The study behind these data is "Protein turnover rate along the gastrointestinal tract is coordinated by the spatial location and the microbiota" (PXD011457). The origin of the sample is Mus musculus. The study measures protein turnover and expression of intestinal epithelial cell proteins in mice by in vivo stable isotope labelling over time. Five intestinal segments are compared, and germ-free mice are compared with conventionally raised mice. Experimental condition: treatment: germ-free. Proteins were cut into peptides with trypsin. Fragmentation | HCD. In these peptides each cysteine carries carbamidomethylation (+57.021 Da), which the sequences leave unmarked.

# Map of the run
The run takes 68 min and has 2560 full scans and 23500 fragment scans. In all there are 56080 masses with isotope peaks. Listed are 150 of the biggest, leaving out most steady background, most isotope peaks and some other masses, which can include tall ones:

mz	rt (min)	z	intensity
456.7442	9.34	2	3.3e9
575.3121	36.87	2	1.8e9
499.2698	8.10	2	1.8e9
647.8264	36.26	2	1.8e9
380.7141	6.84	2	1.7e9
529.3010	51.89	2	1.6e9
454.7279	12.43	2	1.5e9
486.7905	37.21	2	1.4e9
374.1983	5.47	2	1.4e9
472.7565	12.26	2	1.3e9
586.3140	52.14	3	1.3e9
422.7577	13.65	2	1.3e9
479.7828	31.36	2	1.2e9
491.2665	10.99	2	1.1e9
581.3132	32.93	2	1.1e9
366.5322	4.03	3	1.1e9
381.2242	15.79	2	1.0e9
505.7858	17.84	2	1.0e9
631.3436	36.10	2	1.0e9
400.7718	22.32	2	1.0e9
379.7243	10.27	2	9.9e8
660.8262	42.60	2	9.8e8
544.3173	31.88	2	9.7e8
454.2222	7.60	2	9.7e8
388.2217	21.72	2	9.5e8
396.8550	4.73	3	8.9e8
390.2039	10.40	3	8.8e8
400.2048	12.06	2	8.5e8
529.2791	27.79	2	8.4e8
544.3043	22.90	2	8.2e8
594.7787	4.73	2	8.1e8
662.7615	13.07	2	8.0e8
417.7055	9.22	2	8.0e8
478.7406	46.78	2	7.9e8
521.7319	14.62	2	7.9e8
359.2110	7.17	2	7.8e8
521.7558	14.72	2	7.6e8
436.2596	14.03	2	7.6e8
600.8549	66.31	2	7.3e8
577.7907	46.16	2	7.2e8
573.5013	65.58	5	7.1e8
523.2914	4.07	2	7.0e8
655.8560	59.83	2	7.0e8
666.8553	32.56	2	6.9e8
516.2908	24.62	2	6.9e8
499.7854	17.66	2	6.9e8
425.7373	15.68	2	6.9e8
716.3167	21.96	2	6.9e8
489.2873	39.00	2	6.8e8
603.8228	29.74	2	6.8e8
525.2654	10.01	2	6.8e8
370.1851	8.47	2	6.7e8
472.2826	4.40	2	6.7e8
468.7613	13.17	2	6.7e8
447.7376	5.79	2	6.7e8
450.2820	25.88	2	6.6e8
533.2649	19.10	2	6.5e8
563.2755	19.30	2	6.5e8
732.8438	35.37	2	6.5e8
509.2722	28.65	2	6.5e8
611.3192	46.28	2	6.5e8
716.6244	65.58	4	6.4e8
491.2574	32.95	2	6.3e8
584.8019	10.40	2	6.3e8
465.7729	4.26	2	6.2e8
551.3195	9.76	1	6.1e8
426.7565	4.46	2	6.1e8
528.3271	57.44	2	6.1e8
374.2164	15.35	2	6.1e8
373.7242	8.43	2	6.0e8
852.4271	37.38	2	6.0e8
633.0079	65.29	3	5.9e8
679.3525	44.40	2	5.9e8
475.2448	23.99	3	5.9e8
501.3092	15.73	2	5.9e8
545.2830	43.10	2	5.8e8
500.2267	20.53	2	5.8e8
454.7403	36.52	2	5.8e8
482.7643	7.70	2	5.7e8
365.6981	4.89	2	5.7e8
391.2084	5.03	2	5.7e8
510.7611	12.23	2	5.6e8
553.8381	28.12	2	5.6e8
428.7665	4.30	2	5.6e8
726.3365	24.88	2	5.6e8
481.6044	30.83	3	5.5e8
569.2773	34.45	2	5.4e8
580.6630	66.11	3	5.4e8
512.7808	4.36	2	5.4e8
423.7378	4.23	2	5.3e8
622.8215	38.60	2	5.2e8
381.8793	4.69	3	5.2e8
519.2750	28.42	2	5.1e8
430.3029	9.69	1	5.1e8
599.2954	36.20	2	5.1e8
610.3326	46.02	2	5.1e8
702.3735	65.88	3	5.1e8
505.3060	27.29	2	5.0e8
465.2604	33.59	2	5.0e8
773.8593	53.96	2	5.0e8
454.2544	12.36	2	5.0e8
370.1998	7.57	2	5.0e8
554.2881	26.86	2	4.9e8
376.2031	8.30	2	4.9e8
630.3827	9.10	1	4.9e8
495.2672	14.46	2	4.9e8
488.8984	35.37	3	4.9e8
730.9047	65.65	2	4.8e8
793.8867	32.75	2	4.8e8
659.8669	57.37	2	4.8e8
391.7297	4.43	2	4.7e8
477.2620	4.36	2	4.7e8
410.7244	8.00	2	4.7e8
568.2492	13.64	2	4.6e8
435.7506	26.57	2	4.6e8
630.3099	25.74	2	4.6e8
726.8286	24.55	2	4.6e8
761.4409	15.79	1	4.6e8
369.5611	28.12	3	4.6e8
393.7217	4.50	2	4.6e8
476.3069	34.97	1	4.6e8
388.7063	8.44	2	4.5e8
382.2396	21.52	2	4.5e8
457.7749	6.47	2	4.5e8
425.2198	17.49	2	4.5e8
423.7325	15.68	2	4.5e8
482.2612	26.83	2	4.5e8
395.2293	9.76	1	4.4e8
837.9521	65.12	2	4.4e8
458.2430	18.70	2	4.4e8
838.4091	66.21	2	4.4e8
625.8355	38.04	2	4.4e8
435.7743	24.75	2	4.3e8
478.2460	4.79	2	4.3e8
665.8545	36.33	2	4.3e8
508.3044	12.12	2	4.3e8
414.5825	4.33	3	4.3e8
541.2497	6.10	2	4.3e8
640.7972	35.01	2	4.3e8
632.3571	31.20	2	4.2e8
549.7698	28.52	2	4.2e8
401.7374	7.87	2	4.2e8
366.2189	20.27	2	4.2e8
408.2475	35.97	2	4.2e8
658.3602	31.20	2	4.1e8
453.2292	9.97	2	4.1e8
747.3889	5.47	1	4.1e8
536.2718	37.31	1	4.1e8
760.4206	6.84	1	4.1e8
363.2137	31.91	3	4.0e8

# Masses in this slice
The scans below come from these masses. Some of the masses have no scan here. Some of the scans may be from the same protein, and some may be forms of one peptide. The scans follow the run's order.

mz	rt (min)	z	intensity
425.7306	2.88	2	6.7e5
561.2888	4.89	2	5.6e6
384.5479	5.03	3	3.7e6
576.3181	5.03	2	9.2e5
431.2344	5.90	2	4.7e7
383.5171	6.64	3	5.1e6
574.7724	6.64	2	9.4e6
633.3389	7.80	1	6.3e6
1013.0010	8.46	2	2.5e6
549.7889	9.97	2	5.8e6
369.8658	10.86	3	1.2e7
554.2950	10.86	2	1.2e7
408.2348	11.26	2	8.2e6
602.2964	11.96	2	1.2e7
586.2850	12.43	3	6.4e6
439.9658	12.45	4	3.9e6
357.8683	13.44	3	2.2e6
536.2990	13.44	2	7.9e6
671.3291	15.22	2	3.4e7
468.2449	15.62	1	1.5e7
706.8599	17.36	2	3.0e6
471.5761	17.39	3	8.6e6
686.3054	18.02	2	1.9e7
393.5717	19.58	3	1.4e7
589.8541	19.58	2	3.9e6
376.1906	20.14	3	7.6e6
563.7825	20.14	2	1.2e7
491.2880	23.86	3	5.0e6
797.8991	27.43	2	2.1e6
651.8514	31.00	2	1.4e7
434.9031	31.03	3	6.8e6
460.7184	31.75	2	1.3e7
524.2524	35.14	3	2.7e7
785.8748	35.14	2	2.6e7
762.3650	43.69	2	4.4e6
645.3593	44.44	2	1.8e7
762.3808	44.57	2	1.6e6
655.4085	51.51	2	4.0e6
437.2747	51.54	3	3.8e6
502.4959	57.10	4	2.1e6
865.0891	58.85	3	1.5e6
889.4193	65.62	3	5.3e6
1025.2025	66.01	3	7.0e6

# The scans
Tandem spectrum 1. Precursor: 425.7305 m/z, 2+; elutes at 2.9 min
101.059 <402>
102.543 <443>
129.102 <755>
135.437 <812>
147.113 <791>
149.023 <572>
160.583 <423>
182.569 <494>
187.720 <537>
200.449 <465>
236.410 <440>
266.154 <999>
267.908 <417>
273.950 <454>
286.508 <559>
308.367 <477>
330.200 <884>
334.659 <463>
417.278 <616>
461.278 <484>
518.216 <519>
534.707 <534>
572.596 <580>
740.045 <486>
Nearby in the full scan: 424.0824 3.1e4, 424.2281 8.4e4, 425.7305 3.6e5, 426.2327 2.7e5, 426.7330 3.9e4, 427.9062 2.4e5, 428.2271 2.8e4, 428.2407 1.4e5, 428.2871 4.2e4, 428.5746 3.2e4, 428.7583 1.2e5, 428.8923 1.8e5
Matched peaks: -
Match: none found

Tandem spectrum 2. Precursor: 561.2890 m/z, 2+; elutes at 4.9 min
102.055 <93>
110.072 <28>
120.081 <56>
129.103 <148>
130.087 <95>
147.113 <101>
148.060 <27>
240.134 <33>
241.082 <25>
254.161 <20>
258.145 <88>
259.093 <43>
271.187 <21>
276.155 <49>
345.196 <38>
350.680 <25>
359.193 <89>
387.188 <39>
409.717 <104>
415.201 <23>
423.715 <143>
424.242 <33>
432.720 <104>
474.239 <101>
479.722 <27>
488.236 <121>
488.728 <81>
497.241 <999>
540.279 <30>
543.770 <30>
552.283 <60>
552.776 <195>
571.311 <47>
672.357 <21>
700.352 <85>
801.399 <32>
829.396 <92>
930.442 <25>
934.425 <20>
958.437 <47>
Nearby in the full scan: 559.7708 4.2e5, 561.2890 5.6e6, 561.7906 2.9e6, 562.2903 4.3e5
Matched peaks: 147.113 is y1, 276.155 is y2, 359.193 is b5²⁺, 423.715 is b6²⁺, 488.236 is b7²⁺, 129.103 is y1-H2O, 130.087 is y1-NH3, 258.145 is y2-H2O, 387.188 is y3-H2O, 424.242 is b3-NH3, 571.311 is b4-NH3, 700.352 is b5-NH3, 350.680 is b5-NH3²⁺, 829.396 is b6-NH3, 415.201 is b6-NH3²⁺, 958.437 is b7-NH3, 479.722 is b7-NH3²⁺, 552.283 is parent-H2O²⁺, 552.776 is parent-NH3²⁺, 241.082 is int(EE-H2O), 259.093 is int(EE), 102.055 is E immonium, 120.081 is F immonium
Match: RRQFEEEK (90%)
From: Septin-7 (Septin7, O55131)

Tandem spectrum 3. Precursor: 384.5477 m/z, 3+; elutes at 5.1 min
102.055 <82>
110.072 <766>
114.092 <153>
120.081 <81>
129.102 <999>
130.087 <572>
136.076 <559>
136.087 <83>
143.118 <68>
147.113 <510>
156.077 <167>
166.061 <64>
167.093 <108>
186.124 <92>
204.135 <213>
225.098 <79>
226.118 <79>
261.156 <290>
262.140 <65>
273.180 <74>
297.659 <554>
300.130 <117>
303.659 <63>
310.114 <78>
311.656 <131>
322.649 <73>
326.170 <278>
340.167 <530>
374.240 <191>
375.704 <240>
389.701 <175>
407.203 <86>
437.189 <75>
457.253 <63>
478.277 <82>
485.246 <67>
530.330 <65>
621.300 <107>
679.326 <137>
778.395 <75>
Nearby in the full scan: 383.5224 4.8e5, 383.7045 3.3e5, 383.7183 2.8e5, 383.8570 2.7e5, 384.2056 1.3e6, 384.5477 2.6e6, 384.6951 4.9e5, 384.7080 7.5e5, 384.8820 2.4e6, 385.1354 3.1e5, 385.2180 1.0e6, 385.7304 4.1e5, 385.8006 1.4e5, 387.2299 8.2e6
Matched peaks: 147.113 is y1, 204.135 is y2, 261.156 is y3, 374.240 is y4, 530.330 is y6, 485.246 is b4, 311.656 is b5²⁺, 679.326 is b6, 340.167 is b6²⁺, 778.395 is b7, 389.701 is b7²⁺, 129.102 is y1-H2O, 130.087 is y1-NH3, 186.124 is y2-H2O, 457.253 is a4, 102.055 is E immonium, 110.072 is H immonium
Match: AQREHGVLGGK (99%)
From: Putative hydrolase DDAH2 (Ddah2, Q99LD8)

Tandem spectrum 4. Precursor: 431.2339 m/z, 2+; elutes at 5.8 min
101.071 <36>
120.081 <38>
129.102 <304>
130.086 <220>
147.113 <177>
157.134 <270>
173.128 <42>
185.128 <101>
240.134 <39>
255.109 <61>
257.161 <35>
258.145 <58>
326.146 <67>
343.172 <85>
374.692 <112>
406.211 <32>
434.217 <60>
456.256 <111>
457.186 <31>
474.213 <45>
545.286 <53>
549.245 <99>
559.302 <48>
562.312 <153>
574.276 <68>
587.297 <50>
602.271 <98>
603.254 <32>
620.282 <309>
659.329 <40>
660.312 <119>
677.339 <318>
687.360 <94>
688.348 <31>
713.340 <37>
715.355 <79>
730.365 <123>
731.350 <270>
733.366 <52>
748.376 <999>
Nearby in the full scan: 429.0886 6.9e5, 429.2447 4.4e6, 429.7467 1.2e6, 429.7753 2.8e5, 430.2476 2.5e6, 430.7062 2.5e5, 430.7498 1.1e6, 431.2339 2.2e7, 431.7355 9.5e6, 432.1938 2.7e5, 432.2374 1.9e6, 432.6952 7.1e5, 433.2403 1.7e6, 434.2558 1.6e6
Matched peaks: 147.113 is y1, 406.211 is y3, 748.376 is y6, 374.692 is y6²⁺, 456.256 is b4, 587.297 is b5, 715.355 is b6, 129.102 is y1-H2O, 130.086 is y1-NH3, 257.161 is y2-H2O, 258.145 is y2-NH3, 730.365 is y6-H2O, 731.350 is y6-NH3, 559.302 is a5, 687.360 is a6, 343.172 is int(RGE), 474.213 is int(RGEM), 101.071 is Q immonium
Match: LRGEMQK (55%)
From: Vomeronasal 2, receptor 66 (Vmn2r66, A0A3B2W842), if the peptide is right

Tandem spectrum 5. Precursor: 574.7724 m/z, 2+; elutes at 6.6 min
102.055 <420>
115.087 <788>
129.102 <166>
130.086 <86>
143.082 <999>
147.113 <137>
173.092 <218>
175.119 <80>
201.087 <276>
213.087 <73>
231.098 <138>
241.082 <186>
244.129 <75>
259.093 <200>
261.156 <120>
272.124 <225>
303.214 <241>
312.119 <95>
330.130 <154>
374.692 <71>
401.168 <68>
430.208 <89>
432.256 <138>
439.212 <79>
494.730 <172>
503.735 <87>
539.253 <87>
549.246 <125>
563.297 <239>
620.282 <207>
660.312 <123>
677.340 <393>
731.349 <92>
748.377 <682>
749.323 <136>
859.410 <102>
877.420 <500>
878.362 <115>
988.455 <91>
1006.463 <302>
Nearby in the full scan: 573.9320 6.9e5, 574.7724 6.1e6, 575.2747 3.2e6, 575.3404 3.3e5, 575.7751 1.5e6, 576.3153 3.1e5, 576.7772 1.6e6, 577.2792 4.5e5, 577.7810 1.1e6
Matched peaks: 147.113 is y1, 303.214 is y2, 432.256 is y3, 563.297 is y4, 677.340 is y5, 748.377 is y6, 374.692 is y6²⁺, 877.420 is y7, 439.212 is y7²⁺, 1006.463 is y8, 503.735 is y8²⁺, 539.253 is y9²⁺, 143.082 is b2, 272.124 is b3, 401.168 is b4, 129.102 is y1-H2O, 130.086 is y1-NH3, 660.312 is y5-NH3, 731.349 is y6-NH3, 859.410 is y7-H2O, 430.208 is y7-H2O²⁺, 988.455 is y8-H2O, 494.730 is y8-H2O²⁺, 115.087 is a2, 244.129 is a3, 173.092 is int(AE-CO), 201.087 is int(AE), 231.098 is int(EE-CO), 241.082 is int(EE-H2O), 259.093 is int(EE), 312.119 is int(AEE-H2O), 330.130 is int(AEE), 102.055 is E immonium
Match: AAEEANMERK (99%)
From: LIM domain and actin-binding protein 1 (Lima1, Q9ERG0)

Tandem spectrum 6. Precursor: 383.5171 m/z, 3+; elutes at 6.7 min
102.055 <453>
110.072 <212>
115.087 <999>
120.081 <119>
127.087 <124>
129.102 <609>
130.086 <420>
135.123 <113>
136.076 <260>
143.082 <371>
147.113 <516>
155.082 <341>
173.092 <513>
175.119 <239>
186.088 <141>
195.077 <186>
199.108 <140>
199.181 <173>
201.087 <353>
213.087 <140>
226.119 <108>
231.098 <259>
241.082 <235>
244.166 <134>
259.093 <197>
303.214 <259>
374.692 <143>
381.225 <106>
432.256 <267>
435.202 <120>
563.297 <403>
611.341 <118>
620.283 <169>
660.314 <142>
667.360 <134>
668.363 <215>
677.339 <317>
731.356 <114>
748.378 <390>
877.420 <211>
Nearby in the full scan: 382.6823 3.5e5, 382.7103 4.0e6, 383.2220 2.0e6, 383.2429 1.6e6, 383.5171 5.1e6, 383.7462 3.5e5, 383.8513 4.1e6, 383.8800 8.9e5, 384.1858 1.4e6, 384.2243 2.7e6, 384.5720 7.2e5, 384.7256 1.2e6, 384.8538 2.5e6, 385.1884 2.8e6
Same neutral mass as scan 5, in a different charge state and at about the same time. Shared peaks include scan 5's y1, y2, y3, y4, y5, y6, y6²⁺ and y7.
Matched peaks: 147.113 is y1, 303.214 is y2, 432.256 is y3, 563.297 is y4, 677.339 is y5, 748.378 is y6, 374.692 is y6²⁺, 877.420 is y7, 143.082 is b2, 129.102 is y1-H2O, 130.086 is y1-NH3, 660.314 is y5-NH3, 731.356 is y6-NH3, 115.087 is a2, 173.092 is int(AE-CO), 186.088 is int(AN), 201.087 is int(AE), 231.098 is int(EE-CO), 241.082 is int(EE-H2O), 259.093 is int(EE), 102.055 is E immonium
Match: AAEEANMERK (99%)
From: LIM domain and actin-binding protein 1 (Lima1, Q9ERG0)

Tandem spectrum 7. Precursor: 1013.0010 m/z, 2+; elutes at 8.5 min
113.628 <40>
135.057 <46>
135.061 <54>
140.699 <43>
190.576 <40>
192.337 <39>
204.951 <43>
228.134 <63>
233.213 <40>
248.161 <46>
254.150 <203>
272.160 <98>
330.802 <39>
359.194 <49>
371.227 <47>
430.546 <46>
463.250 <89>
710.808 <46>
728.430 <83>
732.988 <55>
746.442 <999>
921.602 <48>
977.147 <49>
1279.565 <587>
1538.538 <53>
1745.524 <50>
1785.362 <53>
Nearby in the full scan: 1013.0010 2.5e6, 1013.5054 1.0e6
Matched peaks: -
Match: not identified

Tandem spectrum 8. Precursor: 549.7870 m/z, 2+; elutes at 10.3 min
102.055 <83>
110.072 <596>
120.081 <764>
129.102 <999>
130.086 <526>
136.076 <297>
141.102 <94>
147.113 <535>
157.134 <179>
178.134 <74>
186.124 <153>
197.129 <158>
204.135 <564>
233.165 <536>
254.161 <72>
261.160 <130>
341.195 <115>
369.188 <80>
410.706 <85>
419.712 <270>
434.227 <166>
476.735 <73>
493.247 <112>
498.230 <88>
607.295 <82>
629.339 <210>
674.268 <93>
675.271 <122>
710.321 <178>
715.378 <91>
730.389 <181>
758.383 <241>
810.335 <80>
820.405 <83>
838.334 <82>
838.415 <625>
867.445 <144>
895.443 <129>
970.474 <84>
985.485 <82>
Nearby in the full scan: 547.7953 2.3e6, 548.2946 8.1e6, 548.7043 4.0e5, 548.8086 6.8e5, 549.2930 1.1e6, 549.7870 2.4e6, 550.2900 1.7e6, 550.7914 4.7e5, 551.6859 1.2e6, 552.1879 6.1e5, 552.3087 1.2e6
Matched peaks: 147.113 is y1, 204.135 is y2, 341.195 is y3, 838.415 is y7, 419.712 is y7²⁺, 985.485 is y8, 493.247 is y8²⁺, 261.160 is b2, 629.339 is b5, 758.383 is b6, 895.443 is b7, 476.735 is b8²⁺, 129.102 is y1-H2O, 130.086 is y1-NH3, 186.124 is y2-H2O, 820.405 is y7-H2O, 410.706 is y7-H2O²⁺, 233.165 is a2, 730.389 is a6, 867.445 is a7, 254.161 is int(PR), 369.188 is int(PRD), 498.230 is int(PRDE), 102.055 is E immonium, 110.072 is H immonium, 120.081 is F immonium
Match: LFPRDEHGK (99%)
From: 3-alpha-hydroxysteroid dehydrogenase type 1 (Akr1c14, Q91WT7)

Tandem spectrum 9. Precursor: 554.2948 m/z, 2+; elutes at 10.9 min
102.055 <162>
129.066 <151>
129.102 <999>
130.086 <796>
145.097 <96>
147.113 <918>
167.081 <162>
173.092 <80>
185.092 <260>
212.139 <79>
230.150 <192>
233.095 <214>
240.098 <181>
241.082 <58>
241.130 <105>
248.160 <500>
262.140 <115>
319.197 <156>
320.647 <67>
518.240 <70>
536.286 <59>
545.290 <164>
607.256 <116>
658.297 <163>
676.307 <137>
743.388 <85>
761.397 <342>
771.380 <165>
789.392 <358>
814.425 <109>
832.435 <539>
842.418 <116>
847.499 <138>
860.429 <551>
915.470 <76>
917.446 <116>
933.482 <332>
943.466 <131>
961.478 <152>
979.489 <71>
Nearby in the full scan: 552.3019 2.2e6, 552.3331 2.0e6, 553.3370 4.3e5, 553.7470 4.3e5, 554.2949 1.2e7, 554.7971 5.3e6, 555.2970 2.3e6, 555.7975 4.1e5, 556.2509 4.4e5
Matched peaks: 147.113 is y1, 248.160 is y2, 319.197 is y3, 847.499 is y8, 518.240 is b4, 676.307 is b6, 789.392 is b7, 860.429 is b8, 961.478 is b9, 129.102 is y1-H2O, 130.086 is y1-NH3, 230.150 is y2-H2O, 658.297 is b6-H2O, 771.380 is b7-H2O, 842.418 is b8-H2O, 943.466 is b9-H2O, 102.055 is a1, 233.095 is a2, 761.397 is a7, 832.435 is a8, 933.482 is a9, 545.290 is parent-H2O²⁺, 145.097 is int(AT-CO), 173.092 is int(AT)
Match: EMTRTGLATK (99%)
From: Tight junction protein 2 (Tjp2, Q9Z0U1)

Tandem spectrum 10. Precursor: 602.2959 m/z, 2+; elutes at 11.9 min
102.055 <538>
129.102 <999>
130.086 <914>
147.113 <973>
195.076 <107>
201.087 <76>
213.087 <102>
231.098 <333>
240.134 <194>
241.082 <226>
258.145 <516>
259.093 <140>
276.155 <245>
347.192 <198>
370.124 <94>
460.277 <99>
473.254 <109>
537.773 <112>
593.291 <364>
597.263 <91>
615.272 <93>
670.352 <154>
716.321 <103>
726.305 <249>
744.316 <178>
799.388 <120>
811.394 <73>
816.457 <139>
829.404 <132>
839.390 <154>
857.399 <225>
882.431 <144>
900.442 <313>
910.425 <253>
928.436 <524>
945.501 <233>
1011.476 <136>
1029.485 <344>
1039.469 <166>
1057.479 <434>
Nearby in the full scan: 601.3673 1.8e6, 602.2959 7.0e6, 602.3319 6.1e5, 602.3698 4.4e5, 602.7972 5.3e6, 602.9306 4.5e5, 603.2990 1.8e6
Matched peaks: 147.113 is y1, 276.155 is y2, 347.192 is y3, 460.277 is y4, 816.457 is y7, 945.501 is y8, 473.254 is y8²⁺, 537.773 is y9²⁺, 259.093 is b2, 615.272 is b5, 744.316 is b6, 857.399 is b7, 928.436 is b8, 1057.479 is b9, 129.102 is y1-H2O, 130.086 is y1-NH3, 258.145 is y2-H2O, 241.082 is b2-H2O, 370.124 is b3-H2O, 597.263 is b5-H2O, 726.305 is b6-H2O, 839.390 is b7-H2O, 910.425 is b8-H2O, 1039.469 is b9-H2O, 102.055 is a1, 231.098 is a2, 716.321 is a6, 829.404 is a7, 900.442 is a8, 1029.485 is a9, 593.291 is parent-H2O²⁺, 201.087 is int(EA)
Match: EEEARELAEK (99%)
From: Ras-related protein Rab-27A (Rab27a, Q9ERI2)

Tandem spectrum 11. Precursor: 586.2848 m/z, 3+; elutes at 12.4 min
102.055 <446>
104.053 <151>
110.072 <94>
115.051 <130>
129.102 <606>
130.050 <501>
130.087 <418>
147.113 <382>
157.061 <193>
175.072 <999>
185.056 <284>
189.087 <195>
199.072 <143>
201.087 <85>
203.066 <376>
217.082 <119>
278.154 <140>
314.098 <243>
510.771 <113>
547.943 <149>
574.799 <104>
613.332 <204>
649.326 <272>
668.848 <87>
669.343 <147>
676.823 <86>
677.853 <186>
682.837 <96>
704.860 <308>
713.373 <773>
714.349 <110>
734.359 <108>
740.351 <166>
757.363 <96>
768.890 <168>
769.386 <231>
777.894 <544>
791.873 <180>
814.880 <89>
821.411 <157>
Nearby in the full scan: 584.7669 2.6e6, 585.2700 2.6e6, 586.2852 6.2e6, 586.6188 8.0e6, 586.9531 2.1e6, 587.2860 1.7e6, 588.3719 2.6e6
Matched peaks: 147.113 is y1, 278.154 is y2, 613.332 is y9²⁺, 677.853 is y10²⁺, 713.373 is y11²⁺, 777.894 is y12²⁺, 821.411 is y13²⁺, 547.943 is y13³⁺, 203.066 is b2, 740.351 is b12²⁺, 129.102 is y1-H2O, 130.087 is y1-NH3, 668.848 is y10-H2O²⁺, 669.343 is y10-NH3²⁺, 704.860 is y11-NH3²⁺, 768.890 is y12-H2O²⁺, 769.386 is y12-NH3²⁺, 185.056 is b2-H2O, 314.098 is b3-H2O, 175.072 is a2, 189.087 is int(SE-CO), 199.072 is int(SE-H2O), 201.087 is int(EA), 217.082 is int(SE), 102.055 is E immonium, 104.053 is M immonium, 110.072 is H immonium
Match: DSEAELQRRHEQMK (99%)
From: Septin-7 (Septin7, O55131)

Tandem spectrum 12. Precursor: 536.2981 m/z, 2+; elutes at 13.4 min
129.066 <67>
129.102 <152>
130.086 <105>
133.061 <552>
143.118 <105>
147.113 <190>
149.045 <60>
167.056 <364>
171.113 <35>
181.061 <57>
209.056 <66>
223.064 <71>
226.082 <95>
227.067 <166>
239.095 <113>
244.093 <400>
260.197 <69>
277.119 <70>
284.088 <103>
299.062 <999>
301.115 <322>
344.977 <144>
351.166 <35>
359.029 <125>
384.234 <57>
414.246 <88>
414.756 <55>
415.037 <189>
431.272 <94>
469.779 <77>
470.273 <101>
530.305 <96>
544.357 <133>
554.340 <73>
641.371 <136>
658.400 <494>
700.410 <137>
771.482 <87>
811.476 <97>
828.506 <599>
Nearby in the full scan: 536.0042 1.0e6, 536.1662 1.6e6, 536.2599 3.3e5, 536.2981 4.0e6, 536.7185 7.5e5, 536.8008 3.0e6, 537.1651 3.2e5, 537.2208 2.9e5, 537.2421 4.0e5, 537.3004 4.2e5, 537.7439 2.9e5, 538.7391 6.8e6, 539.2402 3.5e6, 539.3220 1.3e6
Matched peaks: 147.113 is y1, 431.272 is y3, 544.357 is y4, 658.400 is y5, 771.482 is y6, 828.506 is y7, 414.756 is y7²⁺, 244.093 is b2, 301.115 is b3, 129.102 is y1-H2O, 130.086 is y1-NH3, 414.246 is y3-NH3, 641.371 is y5-NH3, 811.476 is y7-NH3, 470.273 is y8-NH3²⁺, 226.082 is b2-H2O, 227.067 is b2-NH3, 284.088 is b3-NH3, 143.118 is int(GI-CO), 171.113 is int(GI), 384.234 is int(NIR)
Match: DQGINIRQK (99%)
From: Clathrin interactor 1 (Clint1, Q99KN9)

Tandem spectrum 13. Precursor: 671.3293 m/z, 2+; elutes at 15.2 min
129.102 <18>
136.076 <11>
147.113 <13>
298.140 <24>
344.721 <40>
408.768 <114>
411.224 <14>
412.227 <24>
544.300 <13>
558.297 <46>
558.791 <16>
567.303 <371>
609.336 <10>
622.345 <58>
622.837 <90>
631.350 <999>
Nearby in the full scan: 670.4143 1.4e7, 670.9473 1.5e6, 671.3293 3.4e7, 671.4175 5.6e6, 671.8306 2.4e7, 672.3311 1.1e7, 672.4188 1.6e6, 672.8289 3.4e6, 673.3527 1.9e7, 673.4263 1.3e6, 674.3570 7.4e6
Matched peaks: -
Match: unidentified

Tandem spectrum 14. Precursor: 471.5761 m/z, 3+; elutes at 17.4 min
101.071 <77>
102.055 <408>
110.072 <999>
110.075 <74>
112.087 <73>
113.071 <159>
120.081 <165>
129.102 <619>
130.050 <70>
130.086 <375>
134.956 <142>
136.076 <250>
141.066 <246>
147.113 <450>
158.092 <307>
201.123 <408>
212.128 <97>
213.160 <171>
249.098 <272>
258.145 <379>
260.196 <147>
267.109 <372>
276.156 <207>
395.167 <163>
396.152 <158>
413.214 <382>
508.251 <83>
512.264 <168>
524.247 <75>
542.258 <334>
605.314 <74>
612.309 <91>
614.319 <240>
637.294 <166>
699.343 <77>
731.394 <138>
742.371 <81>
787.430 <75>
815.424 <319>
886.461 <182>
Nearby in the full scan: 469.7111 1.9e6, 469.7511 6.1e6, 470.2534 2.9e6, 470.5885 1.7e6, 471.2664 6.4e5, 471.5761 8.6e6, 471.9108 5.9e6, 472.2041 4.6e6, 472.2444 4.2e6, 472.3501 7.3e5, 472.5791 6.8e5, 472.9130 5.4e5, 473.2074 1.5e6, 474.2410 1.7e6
Matched peaks: 147.113 is y1, 276.156 is y2, 413.214 is y3, 542.258 is y4, 742.371 is y6, 614.319 is y10²⁺, 129.102 is y1-H2O, 130.086 is y1-NH3, 258.145 is y2-H2O, 524.247 is y4-H2O, 605.314 is y10-H2O²⁺, 158.092 is a2, 201.123 is int(SL), 249.098 is int(EH-H2O), 267.109 is int(EH), 396.152 is int(EHE), 102.055 is E immonium, 110.072 is H immonium, 112.087 is R-NH3 immonium
Match: NASRIESLEHEK (99%)
From: Protein phosphatase 1 regulatory subunit 12A (Ppp1r12a, Q9DBR7)

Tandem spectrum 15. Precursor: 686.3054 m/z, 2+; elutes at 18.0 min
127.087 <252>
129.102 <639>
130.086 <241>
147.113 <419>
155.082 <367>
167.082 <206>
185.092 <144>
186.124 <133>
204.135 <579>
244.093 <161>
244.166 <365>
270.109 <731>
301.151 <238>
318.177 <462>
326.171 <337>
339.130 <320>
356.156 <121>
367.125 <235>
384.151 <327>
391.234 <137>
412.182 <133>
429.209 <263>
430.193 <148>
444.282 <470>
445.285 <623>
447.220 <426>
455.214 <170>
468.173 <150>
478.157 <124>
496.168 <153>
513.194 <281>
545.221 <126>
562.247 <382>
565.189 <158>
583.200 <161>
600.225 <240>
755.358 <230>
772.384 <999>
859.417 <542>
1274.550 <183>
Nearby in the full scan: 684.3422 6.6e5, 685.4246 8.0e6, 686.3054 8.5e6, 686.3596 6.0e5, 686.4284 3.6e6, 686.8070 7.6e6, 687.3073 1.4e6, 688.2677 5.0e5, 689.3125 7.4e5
Matched peaks: 147.113 is y1, 204.135 is y2, 318.177 is y3, 447.220 is y4, 562.247 is y5, 772.384 is y7, 859.417 is y8, 1274.550 is y12, 155.082 is b2, 270.109 is b3, 384.151 is b4, 513.194 is b5, 600.225 is b6, 129.102 is y1-H2O, 130.086 is y1-NH3, 186.124 is y2-H2O, 301.151 is y3-NH3, 429.209 is y4-H2O, 430.193 is y4-NH3, 545.221 is y5-NH3, 755.358 is y7-NH3, 367.125 is b4-NH3, 496.168 is b5-NH3, 583.200 is b6-NH3, 127.087 is a2, 356.156 is a4, 167.082 is int(SP-H2O), 185.092 is int(SP), 244.093 is int(NE), 326.171 is int(PLD), 455.214 is int(PLDE)
Match: PGDNESPLDENGK (99%)
From: Aldo-keto reductase family 1, member C12 (Akr1c12, Q91X42)

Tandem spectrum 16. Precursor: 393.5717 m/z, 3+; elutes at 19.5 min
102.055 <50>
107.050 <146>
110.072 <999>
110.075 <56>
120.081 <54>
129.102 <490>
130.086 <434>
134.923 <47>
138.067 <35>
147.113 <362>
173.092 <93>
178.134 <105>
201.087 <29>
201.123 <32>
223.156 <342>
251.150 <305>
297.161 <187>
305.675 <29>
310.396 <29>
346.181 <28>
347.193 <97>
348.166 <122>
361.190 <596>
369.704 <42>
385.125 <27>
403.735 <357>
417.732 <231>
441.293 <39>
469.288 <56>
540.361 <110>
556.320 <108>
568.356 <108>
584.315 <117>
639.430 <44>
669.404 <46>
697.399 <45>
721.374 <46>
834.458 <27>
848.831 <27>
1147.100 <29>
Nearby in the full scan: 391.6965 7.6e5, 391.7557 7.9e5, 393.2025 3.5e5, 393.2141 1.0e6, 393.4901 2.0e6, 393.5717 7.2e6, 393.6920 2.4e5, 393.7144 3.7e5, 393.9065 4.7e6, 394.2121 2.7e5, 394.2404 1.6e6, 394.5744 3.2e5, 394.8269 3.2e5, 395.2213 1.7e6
Matched peaks: 147.113 is y1, 251.150 is b2, 297.161 is b5²⁺, 721.374 is b6, 361.190 is b6²⁺, 834.458 is b7, 417.732 is b7²⁺, 129.102 is y1-H2O, 130.086 is y1-NH3, 348.166 is b3-H2O, 223.156 is a2, 469.288 is int(ARQI), 110.072 is H immonium
Match: HLDARQIVVK (99%)
From: DnaJ homolog subfamily A member 2 (Dnaja2, Q9QYJ0)

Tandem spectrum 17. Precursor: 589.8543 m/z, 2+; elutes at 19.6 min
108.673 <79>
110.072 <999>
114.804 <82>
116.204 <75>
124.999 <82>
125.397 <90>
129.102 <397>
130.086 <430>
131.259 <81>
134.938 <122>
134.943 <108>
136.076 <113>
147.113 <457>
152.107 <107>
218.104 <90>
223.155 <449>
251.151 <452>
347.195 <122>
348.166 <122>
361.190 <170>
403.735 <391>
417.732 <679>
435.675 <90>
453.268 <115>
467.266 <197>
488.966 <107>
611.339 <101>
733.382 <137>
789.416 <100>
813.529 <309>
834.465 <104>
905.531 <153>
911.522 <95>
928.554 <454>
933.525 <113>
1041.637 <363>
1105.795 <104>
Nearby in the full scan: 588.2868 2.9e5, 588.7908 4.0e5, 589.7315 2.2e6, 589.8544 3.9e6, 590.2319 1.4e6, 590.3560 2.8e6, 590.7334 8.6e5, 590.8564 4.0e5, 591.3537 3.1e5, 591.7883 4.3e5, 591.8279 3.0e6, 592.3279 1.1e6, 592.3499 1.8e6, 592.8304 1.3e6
Same neutral mass as scan 16, in a different charge state and at about the same time. Recurring here: scan 16's b2, b6²⁺, b7, b7²⁺ and y1.
Matched peaks: 147.113 is y1, 813.529 is y7, 928.554 is y8, 1041.637 is y9, 251.151 is b2, 361.190 is b6²⁺, 834.465 is b7, 417.732 is b7²⁺, 933.525 is b8, 467.266 is b8²⁺, 129.102 is y1-H2O, 130.086 is y1-NH3, 911.522 is y8-NH3, 348.166 is b3-H2O, 223.155 is a2, 905.531 is a8, 110.072 is H immonium
Match: HLDARQIVVK (99%)
From: DnaJ homolog subfamily A member 2 (Dnaja2, Q9QYJ0)

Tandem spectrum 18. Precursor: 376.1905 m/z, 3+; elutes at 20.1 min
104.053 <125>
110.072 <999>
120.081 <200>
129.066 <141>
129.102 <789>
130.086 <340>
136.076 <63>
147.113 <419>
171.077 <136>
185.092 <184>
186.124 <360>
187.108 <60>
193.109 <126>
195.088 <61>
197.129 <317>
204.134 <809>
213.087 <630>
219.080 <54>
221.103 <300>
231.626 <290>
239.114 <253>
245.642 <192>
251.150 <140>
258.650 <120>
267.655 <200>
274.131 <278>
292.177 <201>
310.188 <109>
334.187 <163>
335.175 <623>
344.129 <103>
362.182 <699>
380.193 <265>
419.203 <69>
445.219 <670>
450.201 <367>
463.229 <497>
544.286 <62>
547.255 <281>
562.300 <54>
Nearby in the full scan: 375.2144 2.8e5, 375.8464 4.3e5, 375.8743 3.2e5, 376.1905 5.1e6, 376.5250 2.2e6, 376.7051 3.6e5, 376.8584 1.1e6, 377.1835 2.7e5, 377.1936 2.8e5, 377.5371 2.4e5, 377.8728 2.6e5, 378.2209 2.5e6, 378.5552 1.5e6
Matched peaks: 147.113 is y1, 204.134 is y2, 335.175 is y3, 450.201 is y4, 547.255 is y5, 274.131 is y5²⁺, 380.193 is b3, 129.102 is y1-H2O, 130.086 is y1-NH3, 186.124 is y2-H2O, 187.108 is y2-NH3, 362.182 is b3-H2O, 463.229 is b4-H2O, 562.300 is b5-H2O, 185.092 is int(PD-CO), 197.129 is int(VP), 213.087 is int(PD), 221.103 is int(HT-H2O), 239.114 is int(HT), 251.150 is int(IH), 344.129 is int(PDM), 104.053 is M immonium, 110.072 is H immonium
Match: EIHTVPDMGK (99%)
From: Serine/threonine-protein phosphatase 2A activator (Ptpa, P58389)

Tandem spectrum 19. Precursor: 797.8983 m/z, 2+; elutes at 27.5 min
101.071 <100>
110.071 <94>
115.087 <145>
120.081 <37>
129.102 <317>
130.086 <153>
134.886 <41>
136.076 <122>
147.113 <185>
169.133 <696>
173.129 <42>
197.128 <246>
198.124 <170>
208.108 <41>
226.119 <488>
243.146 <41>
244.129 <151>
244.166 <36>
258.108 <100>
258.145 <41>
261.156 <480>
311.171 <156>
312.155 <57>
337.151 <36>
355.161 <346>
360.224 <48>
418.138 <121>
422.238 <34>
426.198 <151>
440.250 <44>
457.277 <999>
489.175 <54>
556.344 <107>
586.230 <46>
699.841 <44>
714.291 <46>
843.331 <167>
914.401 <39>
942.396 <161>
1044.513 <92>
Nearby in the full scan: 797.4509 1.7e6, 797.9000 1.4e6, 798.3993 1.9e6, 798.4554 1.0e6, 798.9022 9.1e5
Matched peaks: 147.113 is y1, 261.156 is y2, 360.224 is y3, 457.277 is y4, 556.344 is y5, 1044.513 is y9, 699.841 is y12²⁺, 197.128 is b2, 422.238 is b4, 129.102 is y1-H2O, 130.086 is y1-NH3, 243.146 is y2-H2O, 244.129 is y2-NH3, 440.250 is y4-NH3, 169.133 is a2, 198.124 is int(PQ-CO), 226.119 is int(PQ), 258.108 is int(QE), 311.171 is int(PVN), 337.151 is int(PQE-H2O), 355.161 is int(PQE), 418.138 is int(CQE), 426.198 is int(PQEA), 489.175 is int(QEAC), 586.230 is int(PQEAC), 714.291 is int(PQEACQ), 101.071 is Q immonium
Match: PVPQEACQEVPVNK (99%)
From: Large ribosomal subunit protein bL19m (Mrpl19, Q9D338)

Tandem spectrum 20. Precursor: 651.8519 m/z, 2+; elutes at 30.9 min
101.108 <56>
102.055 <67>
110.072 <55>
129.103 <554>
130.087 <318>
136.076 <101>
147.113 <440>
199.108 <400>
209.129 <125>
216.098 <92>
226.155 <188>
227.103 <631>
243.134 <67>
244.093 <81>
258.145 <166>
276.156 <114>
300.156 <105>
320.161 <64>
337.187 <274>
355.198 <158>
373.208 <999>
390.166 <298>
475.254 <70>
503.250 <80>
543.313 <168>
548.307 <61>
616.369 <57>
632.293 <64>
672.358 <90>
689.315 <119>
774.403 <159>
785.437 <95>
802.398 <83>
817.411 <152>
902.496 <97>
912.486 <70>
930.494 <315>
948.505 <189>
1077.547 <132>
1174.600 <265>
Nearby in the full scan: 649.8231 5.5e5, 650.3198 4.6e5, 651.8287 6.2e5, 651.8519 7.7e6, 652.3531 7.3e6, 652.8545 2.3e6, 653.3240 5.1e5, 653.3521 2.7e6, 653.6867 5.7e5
Matched peaks: 147.113 is y1, 276.156 is y2, 373.208 is y3, 543.313 is y5, 672.358 is y6, 785.437 is y7, 948.505 is y8, 1077.547 is y9, 1174.600 is y10, 226.155 is b2, 355.198 is b3, 817.411 is b7, 930.494 is b8, 129.103 is y1-H2O, 130.087 is y1-NH3, 258.145 is y2-H2O, 209.129 is b2-NH3, 337.187 is b3-H2O, 912.486 is b8-H2O, 101.108 is a1, 902.496 is a8, 199.108 is int(PE-CO), 227.103 is int(PE), 243.134 is int(LE), 300.156 is int(LEG), 390.166 is int(PEY), 503.250 is int(PEYL), 632.293 is int(PEYLE), 689.315 is int(PEYLEG), 102.055 is E immonium, 136.076 is Y immonium
Match: KPEYLEGLPEK (99%)
From: Glutathione S-transferase Mu 2 (Gstm2, P15626)

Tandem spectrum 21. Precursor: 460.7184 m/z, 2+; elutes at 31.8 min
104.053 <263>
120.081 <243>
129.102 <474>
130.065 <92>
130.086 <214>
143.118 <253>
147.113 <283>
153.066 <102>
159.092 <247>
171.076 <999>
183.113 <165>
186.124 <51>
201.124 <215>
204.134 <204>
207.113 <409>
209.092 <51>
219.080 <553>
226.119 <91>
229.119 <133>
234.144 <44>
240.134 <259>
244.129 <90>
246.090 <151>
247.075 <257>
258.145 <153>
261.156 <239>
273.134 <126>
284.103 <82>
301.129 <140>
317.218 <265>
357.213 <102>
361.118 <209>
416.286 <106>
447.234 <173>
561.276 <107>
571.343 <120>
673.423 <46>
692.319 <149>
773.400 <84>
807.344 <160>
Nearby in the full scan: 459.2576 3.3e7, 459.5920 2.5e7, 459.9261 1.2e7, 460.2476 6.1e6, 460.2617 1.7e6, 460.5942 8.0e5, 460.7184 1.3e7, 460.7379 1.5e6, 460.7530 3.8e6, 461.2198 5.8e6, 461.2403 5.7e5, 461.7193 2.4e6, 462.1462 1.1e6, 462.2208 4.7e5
Matched peaks: 147.113 is y1, 261.156 is y2, 447.234 is y3, 561.276 is y4, 692.319 is y5, 807.344 is y6, 229.119 is b2, 129.102 is y1-H2O, 130.086 is y1-NH3, 244.129 is y2-NH3, 201.124 is a2, 361.118 is int(DMN), 104.053 is M immonium, 159.092 is W immonium
Match: IDMNWNK (99%)
From: Sucrase-isomaltase, intestinal (Mgam, A0A571BF69)

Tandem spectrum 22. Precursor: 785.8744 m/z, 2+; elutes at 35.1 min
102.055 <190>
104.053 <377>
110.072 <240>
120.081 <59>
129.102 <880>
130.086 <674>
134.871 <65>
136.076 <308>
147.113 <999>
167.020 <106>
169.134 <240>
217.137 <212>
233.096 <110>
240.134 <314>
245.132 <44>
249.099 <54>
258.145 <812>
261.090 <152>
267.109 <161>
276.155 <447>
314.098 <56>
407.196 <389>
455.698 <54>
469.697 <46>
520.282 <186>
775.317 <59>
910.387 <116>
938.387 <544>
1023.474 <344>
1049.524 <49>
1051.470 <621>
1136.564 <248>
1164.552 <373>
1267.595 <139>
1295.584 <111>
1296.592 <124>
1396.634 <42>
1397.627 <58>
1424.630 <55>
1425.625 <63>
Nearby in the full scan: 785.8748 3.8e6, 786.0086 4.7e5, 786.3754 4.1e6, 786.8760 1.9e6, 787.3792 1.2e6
Matched peaks: 147.113 is y1, 276.155 is y2, 407.196 is y3, 520.282 is y4, 775.317 is b7, 938.387 is b8, 469.697 is b8²⁺, 1051.470 is b9, 1164.552 is b10, 1295.584 is b11, 1424.630 is b12, 129.102 is y1-H2O, 130.086 is y1-NH3, 258.145 is y2-H2O, 314.098 is b3-H2O, 910.387 is a8, 1023.474 is a9, 1136.564 is a10, 1267.595 is a11, 1396.634 is a12, 217.137 is int(LM-CO), 233.096 is int(ME-CO), 245.132 is int(LM), 261.090 is int(ME), 102.055 is E immonium, 104.053 is M immonium, 136.076 is Y immonium, 1296.592 is b11 isotope, 1397.627 is a12 isotope, 1425.625 is b12 isotope
Match: DSEERASYILMEK (99%)
From: Glutathione synthetase (Gss, P51855)

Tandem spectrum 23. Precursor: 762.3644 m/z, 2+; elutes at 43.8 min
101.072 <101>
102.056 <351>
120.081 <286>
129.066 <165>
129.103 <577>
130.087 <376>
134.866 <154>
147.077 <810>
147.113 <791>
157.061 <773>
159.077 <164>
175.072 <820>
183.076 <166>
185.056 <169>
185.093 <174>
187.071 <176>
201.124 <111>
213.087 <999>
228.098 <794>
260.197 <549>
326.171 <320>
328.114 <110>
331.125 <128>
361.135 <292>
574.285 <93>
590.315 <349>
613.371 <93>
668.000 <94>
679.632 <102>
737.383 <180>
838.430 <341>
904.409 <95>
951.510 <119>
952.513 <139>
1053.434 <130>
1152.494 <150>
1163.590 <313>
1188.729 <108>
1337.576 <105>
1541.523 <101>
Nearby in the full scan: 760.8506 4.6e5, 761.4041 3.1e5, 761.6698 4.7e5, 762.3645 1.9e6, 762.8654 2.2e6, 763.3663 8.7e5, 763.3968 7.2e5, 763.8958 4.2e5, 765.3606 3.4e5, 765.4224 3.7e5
Matched peaks: 147.113 is y1, 260.197 is y2, 590.315 is y5, 737.383 is y6, 838.430 is y7, 951.510 is y8, 1163.590 is y10, 175.072 is b2, 361.135 is b4, 129.103 is y1-H2O, 130.087 is y1-NH3, 157.061 is b2-H2O, 228.098 is b3-H2O, 147.077 is a2, 159.077 is int(SA), 185.093 is int(DP-CO), 187.071 is int(AD), 213.087 is int(DP), 326.171 is int(PDL), 328.114 is int(DPD), 331.125 is int(SQD), 574.285 is int(PDLTF), 101.072 is Q immonium, 120.081 is F immonium, 952.513 is y8 isotope
Match: SSADPDLTFSQDLK (99%)
From: E3 ubiquitin-protein ligase TRIM31 (Trim31, Q8R0K2)

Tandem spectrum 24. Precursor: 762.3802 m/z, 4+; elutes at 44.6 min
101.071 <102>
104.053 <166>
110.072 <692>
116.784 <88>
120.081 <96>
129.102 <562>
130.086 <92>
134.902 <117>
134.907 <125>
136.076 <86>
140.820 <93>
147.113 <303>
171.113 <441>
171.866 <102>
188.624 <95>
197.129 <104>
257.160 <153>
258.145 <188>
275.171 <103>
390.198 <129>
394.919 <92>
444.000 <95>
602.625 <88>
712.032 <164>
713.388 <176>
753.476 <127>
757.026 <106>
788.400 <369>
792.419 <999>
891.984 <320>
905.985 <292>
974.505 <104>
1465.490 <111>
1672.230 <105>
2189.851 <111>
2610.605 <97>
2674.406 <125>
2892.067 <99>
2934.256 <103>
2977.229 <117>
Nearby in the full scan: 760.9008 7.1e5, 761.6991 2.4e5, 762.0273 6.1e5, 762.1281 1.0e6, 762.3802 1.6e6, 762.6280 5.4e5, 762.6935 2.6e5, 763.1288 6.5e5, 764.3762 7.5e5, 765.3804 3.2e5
Matched peaks: 147.113 is y1, 275.171 is y2, 390.198 is y3, 171.113 is b2, 792.419 is b14²⁺, 905.985 is b16²⁺, 974.505 is b17²⁺, 712.032 is b19³⁺, 129.102 is y1-H2O, 130.086 is y1-NH3, 257.160 is y2-H2O, 258.145 is y2-NH3, 101.071 is Q immonium, 104.053 is M immonium, 110.072 is H immonium, 136.076 is Y immonium
Match: AVVERNRAAQLPYDVQHADIDYMDQK isolated at M+1 (90%)
From: Sucrase-isomaltase, intestinal (Mgam, A0A571BF69)

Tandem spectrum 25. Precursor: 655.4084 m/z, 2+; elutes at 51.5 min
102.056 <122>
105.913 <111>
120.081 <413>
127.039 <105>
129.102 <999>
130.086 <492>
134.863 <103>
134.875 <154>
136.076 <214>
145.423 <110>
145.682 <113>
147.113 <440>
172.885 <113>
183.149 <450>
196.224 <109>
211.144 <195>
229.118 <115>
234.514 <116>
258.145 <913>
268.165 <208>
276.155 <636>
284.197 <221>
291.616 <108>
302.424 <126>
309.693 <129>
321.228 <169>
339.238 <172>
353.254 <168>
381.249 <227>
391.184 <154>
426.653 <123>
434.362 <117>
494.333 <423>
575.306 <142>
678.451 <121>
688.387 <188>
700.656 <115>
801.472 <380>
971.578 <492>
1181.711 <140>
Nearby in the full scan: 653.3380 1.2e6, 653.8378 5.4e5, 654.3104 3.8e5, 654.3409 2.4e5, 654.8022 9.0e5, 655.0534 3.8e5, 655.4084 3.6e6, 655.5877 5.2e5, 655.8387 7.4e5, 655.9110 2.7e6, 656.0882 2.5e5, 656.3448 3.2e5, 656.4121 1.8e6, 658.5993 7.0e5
Matched peaks: 147.113 is y1, 276.155 is y2, 391.184 is y3, 575.306 is y5, 688.387 is y6, 801.472 is y7, 971.578 is y9, 1181.711 is y11, 339.238 is b3, 129.102 is y1-H2O, 130.086 is y1-NH3, 258.145 is y2-H2O, 321.228 is b3-H2O, 183.149 is int(PL-CO), 211.144 is int(PL), 229.118 is int(LD), 268.165 is int(PLG), 284.197 is int(LGL), 381.249 is int(PLGL), 494.333 is int(PLGLL), 102.056 is E immonium
Match: KPLGLLIALDEK (99%)
From: Sucrase-isomaltase, intestinal (Mgam, A0A571BF69)

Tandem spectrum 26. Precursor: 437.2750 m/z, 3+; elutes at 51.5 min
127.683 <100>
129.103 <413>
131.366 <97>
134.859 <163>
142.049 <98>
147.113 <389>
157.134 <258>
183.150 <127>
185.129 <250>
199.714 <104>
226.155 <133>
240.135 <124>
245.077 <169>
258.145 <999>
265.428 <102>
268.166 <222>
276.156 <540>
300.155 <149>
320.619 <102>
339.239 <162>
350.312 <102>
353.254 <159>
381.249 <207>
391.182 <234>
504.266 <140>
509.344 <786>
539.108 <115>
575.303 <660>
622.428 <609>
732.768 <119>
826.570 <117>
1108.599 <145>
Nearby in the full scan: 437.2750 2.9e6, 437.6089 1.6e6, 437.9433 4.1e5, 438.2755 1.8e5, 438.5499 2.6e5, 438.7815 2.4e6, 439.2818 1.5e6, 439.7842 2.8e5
Same neutral mass as scan 25, at another charge and at about the same time. Recurring here: scan 25's b3, y1, y2, y3 and y5.
Matched peaks: 147.113 is y1, 276.156 is y2, 391.182 is y3, 504.266 is y4, 575.303 is y5, 226.155 is b2, 339.239 is b3, 509.344 is b5, 622.428 is b6, 129.103 is y1-H2O, 258.145 is y2-H2O, 157.134 is int(IA-CO), 185.129 is int(IA), 245.077 is int(DE), 268.166 is int(PLG), 300.155 is int(ALD), 381.249 is int(PLGL)
Match: KPLGLLIALDEK (99%)
From: Sucrase-isomaltase, intestinal (Mgam, A0A571BF69)

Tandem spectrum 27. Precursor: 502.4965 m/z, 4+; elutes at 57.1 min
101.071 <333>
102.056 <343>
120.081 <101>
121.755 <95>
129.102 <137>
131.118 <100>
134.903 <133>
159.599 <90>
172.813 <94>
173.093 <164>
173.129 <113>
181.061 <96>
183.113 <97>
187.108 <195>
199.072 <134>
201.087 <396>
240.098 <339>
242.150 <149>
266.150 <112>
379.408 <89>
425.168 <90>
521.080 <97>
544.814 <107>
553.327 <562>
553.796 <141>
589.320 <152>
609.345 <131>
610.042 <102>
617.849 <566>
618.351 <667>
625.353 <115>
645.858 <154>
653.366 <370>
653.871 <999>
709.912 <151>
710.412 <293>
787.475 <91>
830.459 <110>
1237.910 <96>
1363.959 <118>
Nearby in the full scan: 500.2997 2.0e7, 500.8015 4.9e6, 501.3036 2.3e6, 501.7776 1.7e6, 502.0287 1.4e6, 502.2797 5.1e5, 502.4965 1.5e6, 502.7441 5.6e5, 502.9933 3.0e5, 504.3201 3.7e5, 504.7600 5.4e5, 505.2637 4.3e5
Matched peaks: -
Match: no peptide assigned

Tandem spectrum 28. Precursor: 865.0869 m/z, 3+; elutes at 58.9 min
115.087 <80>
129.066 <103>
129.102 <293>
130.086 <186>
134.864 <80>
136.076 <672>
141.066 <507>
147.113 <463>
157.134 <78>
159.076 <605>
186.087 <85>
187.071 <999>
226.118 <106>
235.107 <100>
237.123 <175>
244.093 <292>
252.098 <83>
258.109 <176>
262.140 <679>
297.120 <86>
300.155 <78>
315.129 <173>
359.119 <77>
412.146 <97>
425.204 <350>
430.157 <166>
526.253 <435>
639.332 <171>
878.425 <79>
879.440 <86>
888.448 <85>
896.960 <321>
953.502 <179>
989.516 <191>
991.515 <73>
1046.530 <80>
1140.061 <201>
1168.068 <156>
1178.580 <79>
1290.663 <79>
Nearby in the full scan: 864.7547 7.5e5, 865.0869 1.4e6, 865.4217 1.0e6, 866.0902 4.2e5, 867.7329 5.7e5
Matched peaks: 147.113 is y1, 262.140 is y2, 425.204 is y3, 526.253 is y4, 639.332 is y5, 896.960 is y14²⁺, 953.502 is y15²⁺, 1046.530 is y17²⁺, 1168.068 is y20²⁺, 187.071 is b2, 258.109 is b3, 315.129 is b4, 129.102 is y1-H2O, 130.086 is y1-NH3, 888.448 is y14-NH3²⁺, 297.120 is b4-H2O, 159.076 is a2, 129.066 is int(AG), 186.087 is int(AGG), 244.093 is int(DAG), 300.155 is int(DAI), 359.119 is int(GGED), 136.076 is Y immonium
Match: ADAGGEDAILQTRTYDLYITYDK isolated at M+1 (99%)
From: Ubiquitin-like-conjugating enzyme ATG3 (Atg3, Q9CPX6)

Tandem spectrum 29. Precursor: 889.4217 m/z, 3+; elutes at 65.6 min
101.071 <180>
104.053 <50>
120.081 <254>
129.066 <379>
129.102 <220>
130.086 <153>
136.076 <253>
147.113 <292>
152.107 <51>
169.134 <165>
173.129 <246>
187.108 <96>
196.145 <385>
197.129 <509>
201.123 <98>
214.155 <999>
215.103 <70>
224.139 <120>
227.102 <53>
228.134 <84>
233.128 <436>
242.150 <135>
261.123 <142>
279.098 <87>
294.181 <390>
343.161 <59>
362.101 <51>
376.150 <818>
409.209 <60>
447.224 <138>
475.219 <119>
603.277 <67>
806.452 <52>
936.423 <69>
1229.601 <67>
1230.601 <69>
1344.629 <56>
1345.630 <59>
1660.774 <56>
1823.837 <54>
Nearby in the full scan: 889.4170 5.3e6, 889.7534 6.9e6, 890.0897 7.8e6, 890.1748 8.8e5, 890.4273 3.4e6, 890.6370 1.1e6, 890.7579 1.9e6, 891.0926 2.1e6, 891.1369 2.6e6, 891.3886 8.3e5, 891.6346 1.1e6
Matched peaks: 147.113 is y1, 294.181 is y2, 409.209 is y3, 806.452 is y6, 1229.601 is y9, 1344.629 is y10, 242.150 is b2, 129.102 is y1-H2O, 130.086 is y1-NH3, 224.139 is b2-H2O, 101.071 is a1, 214.155 is a2, 187.108 is int(DV-CO), 215.103 is int(DV), 228.134 is int(VQ), 233.128 is int(PY-CO), 261.123 is int(PY), 279.098 is int(YD), 343.161 is int(DVQ), 376.150 is int(PYD), 475.219 is int(PYDV), 603.277 is int(PYDVQ), 104.053 is M immonium, 120.081 is F immonium, 136.076 is Y immonium, 1230.601 is y9 isotope, 1345.630 is y10 isotope
Match: QIPYDVQYSDIDYMERQLDFK (90%)
From: Sucrase-isomaltase, intestinal (Mgam, A0A571BF69)

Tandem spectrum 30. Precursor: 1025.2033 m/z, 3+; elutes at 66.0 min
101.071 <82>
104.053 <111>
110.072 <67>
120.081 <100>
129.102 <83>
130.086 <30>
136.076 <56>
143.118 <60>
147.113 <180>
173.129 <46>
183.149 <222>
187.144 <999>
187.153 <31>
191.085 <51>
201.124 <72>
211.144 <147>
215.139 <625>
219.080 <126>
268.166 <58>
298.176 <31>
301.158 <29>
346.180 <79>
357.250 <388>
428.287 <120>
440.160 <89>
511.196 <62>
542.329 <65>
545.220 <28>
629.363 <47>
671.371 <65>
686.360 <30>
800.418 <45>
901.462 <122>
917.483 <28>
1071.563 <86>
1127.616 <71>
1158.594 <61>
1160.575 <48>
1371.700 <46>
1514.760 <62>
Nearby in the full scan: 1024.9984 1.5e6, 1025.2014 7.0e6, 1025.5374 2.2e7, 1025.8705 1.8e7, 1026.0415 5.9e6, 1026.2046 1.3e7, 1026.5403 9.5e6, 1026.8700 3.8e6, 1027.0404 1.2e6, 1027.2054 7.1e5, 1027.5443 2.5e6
Matched peaks: 147.113 is y1, 357.250 is y3, 428.287 is y4, 542.329 is y5, 671.371 is y6, 800.418 is y7, 901.462 is y8, 1071.563 is y10, 1158.594 is y11, 1514.760 is y15, 215.139 is b2, 346.180 is b3, 129.102 is y1-H2O, 130.086 is y1-NH3, 187.144 is a2, 173.129 is int(LS-CO), 183.149 is int(PL-CO), 191.085 is int(MS-CO), 201.124 is int(LS), 211.144 is int(PL), 219.080 is int(MS), 268.166 is int(PLG), 298.176 is int(SPL), 104.053 is M immonium, 120.081 is F immonium
Match: TLMSPLGITRIFNN[Deamidated]GADLSGITEENAPLK (75%); or TLMSPLGITRIFN[Deamidated]NGADLSGITEENAPLK (10%)
From: Alpha-1-antitrypsin 1-1 (Serpina1a, P07758) (or a close relative)

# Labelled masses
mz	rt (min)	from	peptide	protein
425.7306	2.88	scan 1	not assigned	-
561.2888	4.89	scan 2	RRQFEEEK	Septin7
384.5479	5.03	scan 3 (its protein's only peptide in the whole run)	AQREHGVLGGK	Ddah2 (rests on one peptide)
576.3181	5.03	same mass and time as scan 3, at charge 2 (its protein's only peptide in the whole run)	AQREHGVLGGK	Ddah2 (rests on one peptide)
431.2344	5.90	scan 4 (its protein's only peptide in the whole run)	LRGEMQK (uncertain)	Vmn2r66, if the peptide is right (rests on one peptide)
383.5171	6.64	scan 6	AAEEANMERK	Lima1
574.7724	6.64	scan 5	AAEEANMERK	Lima1
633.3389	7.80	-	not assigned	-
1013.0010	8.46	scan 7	not assigned	-
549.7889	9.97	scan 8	LFPRDEHGK	Akr1c14
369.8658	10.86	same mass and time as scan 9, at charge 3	EMTRTGLATK	Tjp2
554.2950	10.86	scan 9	EMTRTGLATK	Tjp2
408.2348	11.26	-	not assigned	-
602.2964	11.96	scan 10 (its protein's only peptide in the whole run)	EEEARELAEK	Rab27a (rests on one peptide)
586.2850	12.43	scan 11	DSEAELQRRHEQMK	Septin7
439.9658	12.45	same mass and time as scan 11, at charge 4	DSEAELQRRHEQMK	Septin7
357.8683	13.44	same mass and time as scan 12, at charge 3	DQGINIRQK	Clint1
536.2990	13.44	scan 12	DQGINIRQK	Clint1
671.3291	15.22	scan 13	not assigned	-
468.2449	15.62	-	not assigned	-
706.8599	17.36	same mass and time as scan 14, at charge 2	NASRIESLEHEK	Ppp1r12a
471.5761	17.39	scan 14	NASRIESLEHEK	Ppp1r12a
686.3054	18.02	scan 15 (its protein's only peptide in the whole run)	PGDNESPLDENGK	Akr1c12 (rests on one peptide)
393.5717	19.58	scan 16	HLDARQIVVK	Dnaja2
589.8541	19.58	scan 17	HLDARQIVVK	Dnaja2
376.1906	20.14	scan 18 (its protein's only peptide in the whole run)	EIHTVPDMGK	Ptpa (rests on one peptide)
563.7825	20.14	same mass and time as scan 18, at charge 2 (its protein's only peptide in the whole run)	EIHTVPDMGK	Ptpa (rests on one peptide)
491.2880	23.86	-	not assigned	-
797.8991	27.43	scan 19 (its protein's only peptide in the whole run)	PVPQEACQEVPVNK	Mrpl19 (rests on one peptide)
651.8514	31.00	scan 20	KPEYLEGLPEK	Gstm2
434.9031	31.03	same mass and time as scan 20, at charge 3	KPEYLEGLPEK	Gstm2
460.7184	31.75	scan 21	IDMNWNK	Mgam
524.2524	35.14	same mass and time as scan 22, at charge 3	DSEERASYILMEK	Gss
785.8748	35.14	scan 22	DSEERASYILMEK	Gss
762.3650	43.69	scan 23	SSADPDLTFSQDLK	Trim31
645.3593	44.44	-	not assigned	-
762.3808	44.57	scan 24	AVVERNRAAQLPYDVQHADIDYMDQK isolated at M+1	Mgam
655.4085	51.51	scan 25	KPLGLLIALDEK	Mgam
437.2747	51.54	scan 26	KPLGLLIALDEK	Mgam
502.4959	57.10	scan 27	not assigned	-
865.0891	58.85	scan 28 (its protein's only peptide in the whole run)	ADAGGEDAILQTRTYDLYITYDK isolated at M+1	Atg3 (rests on one peptide)
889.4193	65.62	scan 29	QIPYDVQYSDIDYMERQLDFK	Mgam
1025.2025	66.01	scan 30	TLMSPLGITRIFNN[Deamidated]GADLSGITEENAPLK (uncertain)	Serpina1a (or a close relative)

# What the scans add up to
- Scans 2 and 11: 2 peptides of Septin-7 (Septin7, O55131). These scans cover residues 373-386 and 400-407 of its 436 residues.
- Scans 21, 24, 25, 26 and 29: 4 peptides of Sucrase-isomaltase, intestinal (Mgam, A0A571BF69). These scans cover residues 369-394, 1244-1264, 1705-1716 and 2907-2913 of its 3616 residues.